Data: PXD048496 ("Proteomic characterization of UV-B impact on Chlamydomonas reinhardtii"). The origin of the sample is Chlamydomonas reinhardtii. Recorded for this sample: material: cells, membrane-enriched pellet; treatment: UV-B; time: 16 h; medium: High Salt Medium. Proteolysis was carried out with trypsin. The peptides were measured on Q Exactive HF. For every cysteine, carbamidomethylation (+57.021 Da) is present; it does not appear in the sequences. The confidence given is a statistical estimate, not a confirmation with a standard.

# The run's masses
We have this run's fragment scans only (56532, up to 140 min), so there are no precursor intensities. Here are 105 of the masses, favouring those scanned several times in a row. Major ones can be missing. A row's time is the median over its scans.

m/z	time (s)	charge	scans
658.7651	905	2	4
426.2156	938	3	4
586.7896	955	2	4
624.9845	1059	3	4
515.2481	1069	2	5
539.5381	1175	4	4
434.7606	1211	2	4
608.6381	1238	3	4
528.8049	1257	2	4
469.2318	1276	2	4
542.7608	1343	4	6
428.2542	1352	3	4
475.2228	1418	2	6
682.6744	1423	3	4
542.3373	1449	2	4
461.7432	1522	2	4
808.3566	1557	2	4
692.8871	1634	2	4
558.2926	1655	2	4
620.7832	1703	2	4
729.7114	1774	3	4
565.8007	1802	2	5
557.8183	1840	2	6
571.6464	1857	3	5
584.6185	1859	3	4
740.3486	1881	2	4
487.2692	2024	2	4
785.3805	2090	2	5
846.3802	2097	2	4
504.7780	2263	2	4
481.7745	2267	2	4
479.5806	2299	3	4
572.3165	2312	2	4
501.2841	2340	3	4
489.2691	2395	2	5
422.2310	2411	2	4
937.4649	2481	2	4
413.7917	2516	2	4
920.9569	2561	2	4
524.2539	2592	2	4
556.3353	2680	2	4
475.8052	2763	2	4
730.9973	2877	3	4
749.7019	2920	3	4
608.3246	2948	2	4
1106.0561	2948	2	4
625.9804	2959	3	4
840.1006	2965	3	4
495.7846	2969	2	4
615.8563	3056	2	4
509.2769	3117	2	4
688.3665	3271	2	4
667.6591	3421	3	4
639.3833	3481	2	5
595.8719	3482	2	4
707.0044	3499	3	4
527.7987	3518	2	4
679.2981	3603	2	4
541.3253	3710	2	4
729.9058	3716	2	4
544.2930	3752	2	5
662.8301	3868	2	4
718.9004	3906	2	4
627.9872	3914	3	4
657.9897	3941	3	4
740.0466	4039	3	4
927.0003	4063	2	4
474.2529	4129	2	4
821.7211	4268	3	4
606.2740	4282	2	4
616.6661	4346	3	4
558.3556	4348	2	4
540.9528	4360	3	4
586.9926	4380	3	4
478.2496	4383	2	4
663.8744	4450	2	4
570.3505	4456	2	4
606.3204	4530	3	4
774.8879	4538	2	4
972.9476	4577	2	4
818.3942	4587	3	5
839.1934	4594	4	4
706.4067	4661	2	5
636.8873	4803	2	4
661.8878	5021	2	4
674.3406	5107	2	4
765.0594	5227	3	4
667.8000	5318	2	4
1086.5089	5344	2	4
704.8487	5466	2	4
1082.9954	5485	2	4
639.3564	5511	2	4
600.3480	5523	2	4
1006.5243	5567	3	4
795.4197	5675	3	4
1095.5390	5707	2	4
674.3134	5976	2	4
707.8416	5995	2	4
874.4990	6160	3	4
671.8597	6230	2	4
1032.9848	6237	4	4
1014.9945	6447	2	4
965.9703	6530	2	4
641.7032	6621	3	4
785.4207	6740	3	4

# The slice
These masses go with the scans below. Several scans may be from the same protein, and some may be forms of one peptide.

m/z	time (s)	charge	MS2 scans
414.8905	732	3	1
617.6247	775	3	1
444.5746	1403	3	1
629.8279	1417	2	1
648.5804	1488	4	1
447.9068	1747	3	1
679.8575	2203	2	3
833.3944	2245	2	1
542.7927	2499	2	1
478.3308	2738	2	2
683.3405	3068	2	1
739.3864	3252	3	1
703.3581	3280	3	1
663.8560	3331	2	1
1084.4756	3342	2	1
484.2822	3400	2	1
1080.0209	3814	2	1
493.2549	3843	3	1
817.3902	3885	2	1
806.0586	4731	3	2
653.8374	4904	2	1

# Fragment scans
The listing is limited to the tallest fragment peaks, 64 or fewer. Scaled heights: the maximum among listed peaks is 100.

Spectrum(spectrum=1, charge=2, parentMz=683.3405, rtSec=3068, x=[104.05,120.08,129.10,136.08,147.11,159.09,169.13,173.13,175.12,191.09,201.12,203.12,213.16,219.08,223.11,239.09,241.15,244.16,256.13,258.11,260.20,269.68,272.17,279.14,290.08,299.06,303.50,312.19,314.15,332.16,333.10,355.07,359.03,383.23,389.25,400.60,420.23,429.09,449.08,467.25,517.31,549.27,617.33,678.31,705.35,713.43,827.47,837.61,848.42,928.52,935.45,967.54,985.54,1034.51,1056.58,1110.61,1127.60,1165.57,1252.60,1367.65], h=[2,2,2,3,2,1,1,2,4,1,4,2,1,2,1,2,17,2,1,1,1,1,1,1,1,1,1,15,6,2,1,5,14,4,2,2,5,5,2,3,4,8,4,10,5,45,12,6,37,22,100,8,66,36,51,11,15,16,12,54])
Rank 1: ISMVSGLEECLK - high
Protein: Lysine--tRNA ligase (CHLRE_03g160500v5, A8J7C8)
Fragment matches: 147.11 y1; 260.20 y2; 420.23 y3; 549.27 y4; 678.31 y5; 848.42 y7; 935.45 y8; 1034.51 y9; 1165.57 y10; 1252.60 y11; 201.12 b2; 332.16 b3; 129.10 y1-H2O; 314.15 b3-H2O; 173.13 a2; 104.05 imm. M

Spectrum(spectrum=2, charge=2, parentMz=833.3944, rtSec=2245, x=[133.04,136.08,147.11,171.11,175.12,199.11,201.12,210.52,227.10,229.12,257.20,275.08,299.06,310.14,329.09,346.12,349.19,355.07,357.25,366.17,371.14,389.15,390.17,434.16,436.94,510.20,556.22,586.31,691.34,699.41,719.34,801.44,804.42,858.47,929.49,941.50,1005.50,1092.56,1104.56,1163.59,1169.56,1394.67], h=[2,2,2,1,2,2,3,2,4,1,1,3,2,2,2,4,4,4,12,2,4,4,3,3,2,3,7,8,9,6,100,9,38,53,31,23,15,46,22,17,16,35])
Rank 1: EVCNAYTELNDPLK - high
Protein: Lysine--tRNA ligase (CHLRE_03g160500v5, A8J7C8)
Fragment matches: 147.11 y1; 357.25 y3; 586.31 y5; 699.41 y6; 929.49 y8; 1092.56 y9; 1163.59 y10; 719.34 y12^2; 229.12 b2; 389.15 b3; 371.14 b3-H2O; 556.22 b5-H2O; 201.12 a2; 275.08 CN internal; 346.12 CNA internal; 133.04 imm. C(cam); 136.08 imm. Y
Probably co-isolated: IGTPEYM[+15.9949]GPELISSR, 2+, precursor 833.41. Ions: 171.11 b2; 175.12 y1; 349.19 y3; 801.44 y7; 858.47 y8; 1005.50 y9; 1394.67 y12

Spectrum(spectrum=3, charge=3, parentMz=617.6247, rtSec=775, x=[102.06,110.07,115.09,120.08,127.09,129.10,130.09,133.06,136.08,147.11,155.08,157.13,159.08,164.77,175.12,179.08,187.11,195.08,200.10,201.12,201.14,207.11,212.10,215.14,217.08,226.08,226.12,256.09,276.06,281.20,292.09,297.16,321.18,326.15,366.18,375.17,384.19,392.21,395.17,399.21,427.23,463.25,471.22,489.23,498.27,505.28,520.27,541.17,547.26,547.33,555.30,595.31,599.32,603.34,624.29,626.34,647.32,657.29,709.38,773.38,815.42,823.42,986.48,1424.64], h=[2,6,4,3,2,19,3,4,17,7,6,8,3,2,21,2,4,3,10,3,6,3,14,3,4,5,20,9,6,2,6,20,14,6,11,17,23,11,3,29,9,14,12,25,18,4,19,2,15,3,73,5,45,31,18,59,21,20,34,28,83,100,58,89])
Rank 1: LAQNPNYYNM[+15.9949]AGVSHR - fairly high
Protein: Uncharacterized protein (CHLRE_17g744147v5, A0A2K3CS00)
Fragment matches: 175.12 y1; 399.21 y3; 498.27 y4; 555.30 y5; 626.34 y6; 773.38 y7; 1424.64 y12; 427.23 b4; 709.38 y7-CH4SO; 823.42 y8-CH4SO; 986.48 y9-CH4SO; 157.13 a2; 326.15 NPN internal; 375.17 PNY internal; 110.07 imm. H; 136.08 imm. Y

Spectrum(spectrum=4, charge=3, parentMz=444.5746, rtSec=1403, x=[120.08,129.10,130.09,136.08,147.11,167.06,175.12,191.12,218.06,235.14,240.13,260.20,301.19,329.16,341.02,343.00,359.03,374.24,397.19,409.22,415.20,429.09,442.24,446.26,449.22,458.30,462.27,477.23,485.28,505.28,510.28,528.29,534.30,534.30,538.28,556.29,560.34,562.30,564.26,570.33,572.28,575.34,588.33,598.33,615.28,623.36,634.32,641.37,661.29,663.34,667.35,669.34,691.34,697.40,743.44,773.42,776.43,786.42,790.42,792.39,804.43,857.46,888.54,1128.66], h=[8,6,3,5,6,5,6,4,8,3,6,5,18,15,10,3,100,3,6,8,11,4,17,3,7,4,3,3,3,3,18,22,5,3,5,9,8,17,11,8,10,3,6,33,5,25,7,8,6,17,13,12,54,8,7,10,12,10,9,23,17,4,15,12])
Rank 1: RGDIVGVEGFPGK as its M+1 isotope - high
Protein: Lysine--tRNA ligase (CHLRE_03g160500v5, A8J7C8)
Fragment matches: 147.11 y1; 301.19 y3; 505.28 y5; 634.32 y6; 790.42 y8; 329.16 b3; 442.24 b4; 598.33 b6; 697.40 b7; 129.10 y1-H2O; 130.09 y1-NH3; 120.08 imm. F

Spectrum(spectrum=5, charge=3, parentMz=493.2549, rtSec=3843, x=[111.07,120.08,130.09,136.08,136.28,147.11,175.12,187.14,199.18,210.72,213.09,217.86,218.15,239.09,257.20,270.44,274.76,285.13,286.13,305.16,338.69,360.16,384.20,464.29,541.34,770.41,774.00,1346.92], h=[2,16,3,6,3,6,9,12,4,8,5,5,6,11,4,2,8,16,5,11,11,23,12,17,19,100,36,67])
Rank 1: FHVSMSLPDFVAK - fairly high
Protein: Lysine--tRNA ligase (CHLRE_03g160500v5, A8J7C8)
Fragment matches: 147.11 y1; 218.15 y2; 464.29 y4; 338.69 y6^2; 285.13 b2; 130.09 y1-NH3; 120.08 imm. F

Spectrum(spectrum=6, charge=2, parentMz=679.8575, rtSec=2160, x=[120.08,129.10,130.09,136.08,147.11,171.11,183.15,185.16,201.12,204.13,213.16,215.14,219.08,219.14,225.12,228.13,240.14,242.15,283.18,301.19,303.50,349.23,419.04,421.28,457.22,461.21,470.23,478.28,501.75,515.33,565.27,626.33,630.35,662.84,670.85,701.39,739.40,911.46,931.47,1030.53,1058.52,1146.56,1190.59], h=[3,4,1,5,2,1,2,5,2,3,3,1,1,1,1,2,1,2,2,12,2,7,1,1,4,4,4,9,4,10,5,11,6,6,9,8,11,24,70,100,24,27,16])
Rank 1: [+27.9949]-RGDIVGVEGFPGK - low
Protein: Lysine--tRNA ligase (CHLRE_03g160500v5, A8J7C8), if the peptide is right
Fragment matches: 147.11 y1; 204.13 y2; 301.19 y3; 470.23 b4; 626.33 b6; 911.46 b9; 1058.52 b10; 129.10 y1-H2O; 130.09 y1-NH3; 283.18 y3-H2O; 1030.53 a10; 670.85 precursor-H2O^2; 120.08 imm. F

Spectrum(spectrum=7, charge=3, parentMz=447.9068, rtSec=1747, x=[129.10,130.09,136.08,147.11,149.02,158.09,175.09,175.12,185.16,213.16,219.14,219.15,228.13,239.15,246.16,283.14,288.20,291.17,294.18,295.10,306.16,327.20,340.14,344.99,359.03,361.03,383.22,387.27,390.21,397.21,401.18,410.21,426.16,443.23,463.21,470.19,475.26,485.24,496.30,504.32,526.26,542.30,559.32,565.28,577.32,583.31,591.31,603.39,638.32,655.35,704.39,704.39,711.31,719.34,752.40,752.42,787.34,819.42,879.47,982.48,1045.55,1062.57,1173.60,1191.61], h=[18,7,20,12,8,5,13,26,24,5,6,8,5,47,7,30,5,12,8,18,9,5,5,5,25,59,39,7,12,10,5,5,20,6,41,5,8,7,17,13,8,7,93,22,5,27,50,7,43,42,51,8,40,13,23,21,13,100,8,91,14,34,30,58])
Rank 1: LVFYDLKGDGSK - high
Protein: Lysine--tRNA ligase (CHLRE_03g160500v5, A8J7C8)
Fragment matches: 147.11 y1; 291.17 y3; 463.21 y5; 591.31 y6; 704.39 y7; 819.42 y8; 410.21 y8^2; 982.48 y9; 565.28 y10^2; 213.16 b2; 129.10 y1-H2O; 130.09 y1-NH3; 185.16 a2; 426.16 FYD internal; 136.08 imm. Y

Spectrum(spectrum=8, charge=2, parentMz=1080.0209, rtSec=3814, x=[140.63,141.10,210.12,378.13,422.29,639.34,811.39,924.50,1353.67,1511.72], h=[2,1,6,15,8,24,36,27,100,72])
Rank 1: FDDVGLSATAEQLGDTYTVR as its M+1 isotope - fairly high
Protein: Uncharacterized protein (CHLRE_07g332300v5, A0A2K3DJX6)
Fragment matches: 639.34 y5; 811.39 y7; 924.50 y8; 1353.67 y12; 1511.72 y14; 378.13 b3

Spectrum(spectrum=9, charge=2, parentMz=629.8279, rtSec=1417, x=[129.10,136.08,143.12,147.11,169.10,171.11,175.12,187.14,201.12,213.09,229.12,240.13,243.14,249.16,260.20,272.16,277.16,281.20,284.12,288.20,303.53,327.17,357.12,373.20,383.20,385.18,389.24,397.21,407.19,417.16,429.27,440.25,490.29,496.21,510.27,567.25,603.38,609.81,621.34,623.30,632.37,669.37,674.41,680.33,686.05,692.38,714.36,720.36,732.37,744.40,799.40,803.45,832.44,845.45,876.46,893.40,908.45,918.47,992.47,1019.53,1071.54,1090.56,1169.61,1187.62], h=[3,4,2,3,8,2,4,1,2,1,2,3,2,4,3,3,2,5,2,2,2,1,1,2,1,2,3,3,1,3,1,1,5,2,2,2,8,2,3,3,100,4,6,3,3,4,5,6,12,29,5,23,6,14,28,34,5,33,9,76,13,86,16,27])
Rank 1: APATDEALTELK - high
Protein: alcohol dehydrogenase (adhE, Q1RS84)
Fragment matches: 147.11 y1; 260.20 y2; 389.24 y3; 490.29 y4; 603.38 y5; 674.41 y6; 803.45 y7; 918.47 y8; 1019.53 y9; 510.27 y9^2; 1090.56 y10; 1187.62 y11; 169.10 b2; 240.13 b3; 129.10 y1-H2O; 1169.61 y11-H2O; 243.14 EL internal; 385.18 PATD internal; 417.16 ATDE internal

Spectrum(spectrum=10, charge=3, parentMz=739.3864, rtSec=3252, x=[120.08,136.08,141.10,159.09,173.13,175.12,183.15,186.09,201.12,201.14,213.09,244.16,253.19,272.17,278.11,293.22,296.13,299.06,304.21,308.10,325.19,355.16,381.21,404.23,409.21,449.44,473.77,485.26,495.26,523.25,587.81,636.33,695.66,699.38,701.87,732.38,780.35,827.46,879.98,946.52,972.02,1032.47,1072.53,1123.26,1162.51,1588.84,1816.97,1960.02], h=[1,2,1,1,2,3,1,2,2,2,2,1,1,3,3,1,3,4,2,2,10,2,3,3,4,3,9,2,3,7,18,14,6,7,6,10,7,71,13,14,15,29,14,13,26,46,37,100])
Rank 1: AGQGSGGISVLDLDQGGLYRPR - fairly high
Protein: Uncharacterized protein (CHLRE_17g744147v5, A0A2K3CS00)
Fragment matches: 175.12 y1; 272.17 y2; 946.52 y8; 473.77 y8^2; 587.81 y10^2; 701.87 y12^2; 1588.84 y14; 879.98 y16^2; 1960.02 y19; 636.33 y11-H2O^2; 173.13 IS-CO internal; 186.09 GQ internal; 201.12 IS internal; 136.08 imm. Y

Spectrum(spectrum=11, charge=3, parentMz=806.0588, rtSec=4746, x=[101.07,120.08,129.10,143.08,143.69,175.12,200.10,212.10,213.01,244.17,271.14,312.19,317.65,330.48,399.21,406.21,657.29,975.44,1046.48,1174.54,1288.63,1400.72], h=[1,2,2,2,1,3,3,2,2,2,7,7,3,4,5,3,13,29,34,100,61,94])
Rank 1: AAAGAGSGSGSEILLQAFNWESHR - fairly high
Protein: Alpha-amylase (CHLRE_08g362450v5, A0A2K3DGK5)
Fragment matches: 175.12 y1; 399.21 y3; 975.44 y7; 1046.48 y8; 1174.54 y9; 1400.72 y11; 143.08 b2; 271.14 b4; 200.10 QA internal; 101.07 imm. Q; 120.08 imm. F

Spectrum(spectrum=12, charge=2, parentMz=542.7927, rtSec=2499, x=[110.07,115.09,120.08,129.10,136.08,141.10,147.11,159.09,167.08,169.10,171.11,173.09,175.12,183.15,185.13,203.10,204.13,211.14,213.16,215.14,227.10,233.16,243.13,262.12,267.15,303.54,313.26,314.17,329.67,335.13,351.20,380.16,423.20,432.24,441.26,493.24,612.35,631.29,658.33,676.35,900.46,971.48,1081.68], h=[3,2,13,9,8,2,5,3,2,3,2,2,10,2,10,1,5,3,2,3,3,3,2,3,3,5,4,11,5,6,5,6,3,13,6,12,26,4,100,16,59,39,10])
Rank 1: IAELPEWAR - high
Protein: Uncharacterized protein (CHLRE_17g744147v5, A0A2K3CS00)
Fragment matches: 175.12 y1; 432.24 y3; 658.33 y5; 329.67 y5^2; 900.46 y7; 971.48 y8; 185.13 b2; 314.17 b3; 183.15 LP-CO internal; 211.14 LP internal; 215.14 EL-CO internal; 227.10 PE internal; 243.13 EL internal; 159.09 imm. W

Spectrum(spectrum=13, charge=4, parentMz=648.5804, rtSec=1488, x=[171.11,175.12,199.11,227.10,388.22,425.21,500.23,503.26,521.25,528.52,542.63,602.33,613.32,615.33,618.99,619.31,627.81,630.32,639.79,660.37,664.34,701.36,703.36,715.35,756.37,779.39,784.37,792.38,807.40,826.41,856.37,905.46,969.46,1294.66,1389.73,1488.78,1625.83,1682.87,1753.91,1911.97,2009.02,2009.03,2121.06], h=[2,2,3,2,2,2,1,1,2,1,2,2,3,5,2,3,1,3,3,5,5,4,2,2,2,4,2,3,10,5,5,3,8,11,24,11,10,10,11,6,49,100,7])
Rank 1: GTPTPEPGTAGHVGELAFTRPGGGATR - fairly high
Protein: Uncharacterized protein (CHLRE_11g467590v5, A0A2K3D7D2)
Fragment matches: 175.12 y1; 615.33 y7; 602.33 y12^2; 1389.73 y14; 1488.78 y15; 1625.83 y16; 542.63 y16^3; 1682.87 y17; 1753.91 y18; 618.99 y19^3; 1911.97 y20; 2009.03 y21; 779.39 y24^3; 2121.06 y22-NH3; 171.11 TP-CO internal; 199.11 TP internal; 227.10 PE internal; 521.25 PGTAGH internal

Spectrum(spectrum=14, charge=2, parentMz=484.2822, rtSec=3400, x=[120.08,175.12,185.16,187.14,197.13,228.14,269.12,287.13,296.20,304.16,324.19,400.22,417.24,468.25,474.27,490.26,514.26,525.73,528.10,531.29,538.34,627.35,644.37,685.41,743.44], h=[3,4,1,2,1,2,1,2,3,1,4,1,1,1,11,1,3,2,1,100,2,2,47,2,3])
Rank 1: [-17.0265]-QLVIGGLER - high
Protein: Lysine--tRNA ligase (CHLRE_03g160500v5, A8J7C8)
Fragment matches: 175.12 y1; 304.16 y2; 417.24 y3; 474.27 y4; 531.29 y5; 644.37 y6; 743.44 y7; 324.19 b3; 287.13 y2-NH3; 400.22 y3-NH3; 514.26 y5-NH3; 627.35 y6-NH3; 197.13 a2; 296.20 a3; 228.14 IGG internal

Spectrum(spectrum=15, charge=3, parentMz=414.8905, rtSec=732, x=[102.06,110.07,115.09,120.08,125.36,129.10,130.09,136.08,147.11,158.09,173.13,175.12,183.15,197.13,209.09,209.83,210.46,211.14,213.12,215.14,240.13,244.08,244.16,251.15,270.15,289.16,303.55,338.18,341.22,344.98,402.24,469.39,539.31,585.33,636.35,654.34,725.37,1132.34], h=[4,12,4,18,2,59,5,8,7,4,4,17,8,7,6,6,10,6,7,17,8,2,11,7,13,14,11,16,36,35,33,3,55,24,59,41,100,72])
Rank 1: FKEIADHINR - high
Protein: YdbS-like PH domain-containing protein (CHLRE_07g321300v5, A0A2K3DJ24)
Fragment matches: 175.12 y1; 289.16 y2; 402.24 y3; 539.31 y4; 270.15 y4^2; 654.34 y5; 725.37 y6; 158.09 y1-NH3; 251.15 HI internal; 102.06 imm. E; 110.07 imm. H; 120.08 imm. F

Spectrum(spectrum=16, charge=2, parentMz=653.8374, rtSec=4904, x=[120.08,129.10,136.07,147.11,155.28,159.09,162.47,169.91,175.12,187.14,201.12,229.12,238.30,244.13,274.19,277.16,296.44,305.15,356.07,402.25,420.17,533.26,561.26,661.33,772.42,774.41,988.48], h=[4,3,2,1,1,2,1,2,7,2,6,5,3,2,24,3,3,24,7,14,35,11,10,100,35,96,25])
Rank 1: [+27.9949]-YLDLIANSDVR - fairly high
Protein: Lysine--tRNA ligase (CHLRE_03g160500v5, A8J7C8)
Fragment matches: 175.12 y1; 274.19 y2; 661.33 y6; 774.41 y7; 305.15 b2; 420.17 b3; 533.26 b4; 277.16 a2; 201.12 LD-CO internal; 229.12 LD internal; 136.07 imm. Y

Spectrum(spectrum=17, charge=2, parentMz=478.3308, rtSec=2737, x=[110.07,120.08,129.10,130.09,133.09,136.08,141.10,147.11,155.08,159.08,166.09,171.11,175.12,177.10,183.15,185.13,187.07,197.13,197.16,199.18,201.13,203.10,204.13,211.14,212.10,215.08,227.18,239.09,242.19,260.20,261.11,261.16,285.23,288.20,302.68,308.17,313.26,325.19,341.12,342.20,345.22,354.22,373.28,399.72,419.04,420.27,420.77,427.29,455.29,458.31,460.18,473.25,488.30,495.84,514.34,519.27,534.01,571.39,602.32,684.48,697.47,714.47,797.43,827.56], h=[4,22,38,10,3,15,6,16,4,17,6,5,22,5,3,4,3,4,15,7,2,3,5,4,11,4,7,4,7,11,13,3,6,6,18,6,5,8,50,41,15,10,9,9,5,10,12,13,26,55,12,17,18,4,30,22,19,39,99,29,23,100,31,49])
Rank 1: KIILDLLK - high
Protein: Alpha-amylase (CHLRE_08g362450v5, A0A2K3DGK5)
Fragment matches: 147.11 y1; 260.20 y2; 373.28 y3; 488.30 y4; 714.47 y6; 827.56 y7; 242.19 b2; 129.10 y1-H2O; 130.09 y1-NH3; 342.20 ILD internal; 455.29 IILD internal

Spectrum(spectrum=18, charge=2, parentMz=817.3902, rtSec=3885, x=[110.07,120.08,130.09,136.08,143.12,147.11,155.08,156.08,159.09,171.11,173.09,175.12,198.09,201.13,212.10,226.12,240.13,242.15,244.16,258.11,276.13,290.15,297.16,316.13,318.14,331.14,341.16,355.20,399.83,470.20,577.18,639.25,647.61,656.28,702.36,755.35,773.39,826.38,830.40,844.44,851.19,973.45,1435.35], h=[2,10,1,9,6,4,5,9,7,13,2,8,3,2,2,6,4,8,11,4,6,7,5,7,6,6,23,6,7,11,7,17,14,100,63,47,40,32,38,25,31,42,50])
Rank 1: VAASGFQFAVWEGQH - high
Protein: Alpha-amylase (CHLRE_08g362450v5, A0A2K3DGK5)
Fragment matches: 156.08 y1; 341.16 y3; 470.20 y4; 656.28 y5; 755.35 y6; 826.38 y7; 973.45 y8; 171.11 b2; 242.15 b3; 639.25 y5-NH3; 143.12 a2; 276.13 FQ internal; 316.13 WE internal; 110.07 imm. H; 120.08 imm. F; 159.09 imm. W

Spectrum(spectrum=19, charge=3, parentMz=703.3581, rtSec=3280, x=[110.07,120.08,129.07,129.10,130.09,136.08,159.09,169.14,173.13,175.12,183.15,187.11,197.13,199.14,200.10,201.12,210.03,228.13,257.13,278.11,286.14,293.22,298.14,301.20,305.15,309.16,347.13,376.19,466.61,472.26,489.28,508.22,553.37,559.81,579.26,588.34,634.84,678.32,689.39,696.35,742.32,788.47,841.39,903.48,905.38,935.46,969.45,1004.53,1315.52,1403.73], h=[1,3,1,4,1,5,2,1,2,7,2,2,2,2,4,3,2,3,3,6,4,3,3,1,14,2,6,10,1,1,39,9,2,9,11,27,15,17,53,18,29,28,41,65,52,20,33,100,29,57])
Rank 1: YNSLEAGQQLTDVTVSVAGR - fairly high
Protein: Lysine--tRNA ligase (CHLRE_03g160500v5, A8J7C8)
Fragment matches: 175.12 y1; 489.28 y5; 588.34 y6; 689.39 y7; 788.47 y8; 903.48 y9; 1004.53 y10; 278.11 b2; 678.32 b6; 347.13 b3-H2O; 129.07 AG internal; 173.13 SL-CO internal; 187.11 VS internal; 201.12 SL internal; 228.13 VAG internal; 257.13 QQ internal; 136.08 imm. Y

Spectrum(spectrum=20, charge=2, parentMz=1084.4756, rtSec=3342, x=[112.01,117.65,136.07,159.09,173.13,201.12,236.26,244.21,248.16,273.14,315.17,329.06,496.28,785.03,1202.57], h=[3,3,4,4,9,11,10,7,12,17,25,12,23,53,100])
Rank 1: TVNWCDSTGGTSAAFDFTTK as its M+2 isotope - fairly high
Protein: Alpha-amylase (CHLRE_08g362450v5, A0A2K3DGK5)
Fragment matches: 248.16 y2; 496.28 y4; 1202.57 y12; 201.12 b2; 315.17 b3; 173.13 a2; 159.09 imm. W

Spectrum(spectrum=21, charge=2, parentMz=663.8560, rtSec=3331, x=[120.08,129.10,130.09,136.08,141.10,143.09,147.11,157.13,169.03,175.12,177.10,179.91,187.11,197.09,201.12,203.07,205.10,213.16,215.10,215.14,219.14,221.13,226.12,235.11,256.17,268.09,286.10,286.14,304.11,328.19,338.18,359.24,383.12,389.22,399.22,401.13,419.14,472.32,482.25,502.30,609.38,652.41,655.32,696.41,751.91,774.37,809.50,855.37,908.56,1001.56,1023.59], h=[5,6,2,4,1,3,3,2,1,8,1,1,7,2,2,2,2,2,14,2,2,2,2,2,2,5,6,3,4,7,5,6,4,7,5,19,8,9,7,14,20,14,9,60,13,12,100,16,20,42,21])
Rank 1: [+27.9949]-SSTDVLSHLAIR - fairly high
Protein: Uncharacterized protein (CHLRE_07g332300v5, A0A2K3DJX6)
Fragment matches: 175.12 y1; 359.24 y3; 472.32 y4; 609.38 y5; 696.41 y6; 809.50 y7; 908.56 y8; 1023.59 y9; 203.07 b2; 304.11 b3; 419.14 b4; 855.37 b8; 286.10 b3-H2O; 401.13 b4-H2O; 187.11 DV-CO internal; 201.12 LS internal; 213.16 VL internal; 215.10 DV internal; 328.19 DVL internal; 338.18 LSH internal

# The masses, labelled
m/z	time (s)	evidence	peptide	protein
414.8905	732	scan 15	FKEIADHINR	YdbS-like PH domain-containing protein (A0A2K3DJ24)
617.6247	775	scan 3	LAQNPNYYNM[+15.9949]AGVSHR	Uncharacterized protein (A0A2K3CS00)
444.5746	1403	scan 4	RGDIVGVEGFPGK as its M+1 isotope	Lysine--tRNA ligase (A8J7C8)
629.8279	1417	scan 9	APATDEALTELK	adhE
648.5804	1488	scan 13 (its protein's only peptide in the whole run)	GTPTPEPGTAGHVGELAFTRPGGGATR	Uncharacterized protein (A0A2K3D7D2) (rests on one peptide)
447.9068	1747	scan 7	LVFYDLKGDGSK	Lysine--tRNA ligase (A8J7C8)
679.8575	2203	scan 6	[+27.9949]-RGDIVGVEGFPGK (uncertain)	Lysine--tRNA ligase (A8J7C8), if the peptide is right
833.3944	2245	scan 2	EVCNAYTELNDPLK	Lysine--tRNA ligase (A8J7C8)
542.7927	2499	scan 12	IAELPEWAR	Uncharacterized protein (A0A2K3CS00)
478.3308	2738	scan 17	KIILDLLK	Alpha-amylase (A0A2K3DGK5)
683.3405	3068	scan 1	ISMVSGLEECLK	Lysine--tRNA ligase (A8J7C8)
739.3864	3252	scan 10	AGQGSGGISVLDLDQGGLYRPR	Uncharacterized protein (A0A2K3CS00)
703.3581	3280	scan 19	YNSLEAGQQLTDVTVSVAGR	Lysine--tRNA ligase (A8J7C8)
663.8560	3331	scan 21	[+27.9949]-SSTDVLSHLAIR	Uncharacterized protein (A0A2K3DJX6)
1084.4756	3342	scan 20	TVNWCDSTGGTSAAFDFTTK as its M+2 isotope	Alpha-amylase (A0A2K3DGK5)
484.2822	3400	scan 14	[-17.0265]-QLVIGGLER	Lysine--tRNA ligase (A8J7C8)
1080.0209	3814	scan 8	FDDVGLSATAEQLGDTYTVR as its M+1 isotope	Uncharacterized protein (A0A2K3DJX6)
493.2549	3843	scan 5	FHVSMSLPDFVAK	Lysine--tRNA ligase (A8J7C8)
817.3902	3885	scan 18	VAASGFQFAVWEGQH	Alpha-amylase (A0A2K3DGK5)
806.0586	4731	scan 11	AAAGAGSGSGSEILLQAFNWESHR	Alpha-amylase (A0A2K3DGK5)
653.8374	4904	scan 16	[+27.9949]-YLDLIANSDVR	Lysine--tRNA ligase (A8J7C8)

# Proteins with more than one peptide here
- Scans 1, 2, 4, 5, 7, 14, 16 and 19: 8 peptides of Lysine--tRNA ligase (CHLRE_03g160500v5, A8J7C8). These scans cover residues 106-138, 149-160, 186-198, 239-249, 314-322, 402-413 and 500-513 of its 591 residues. Scan 6 may belong here too.
- Scans 3, 10 and 12: 3 peptides of Uncharacterized protein (CHLRE_17g744147v5, A0A2K3CS00). These scans cover residues 97-118, 479-487 and 1787-1802 of its 2168 residues.
- Scans 8 and 21: 2 peptides of Uncharacterized protein (CHLRE_07g332300v5, A0A2K3DJX6). These scans cover residues 105-124 and 708-719 of its 1176 residues.
- Scans 11, 17, 18 and 20: 4 peptides of Alpha-amylase (CHLRE_08g362450v5, A0A2K3DGK5). These scans cover residues 296-319, 524-543, 629-636 and 692-706 of its 706 residues.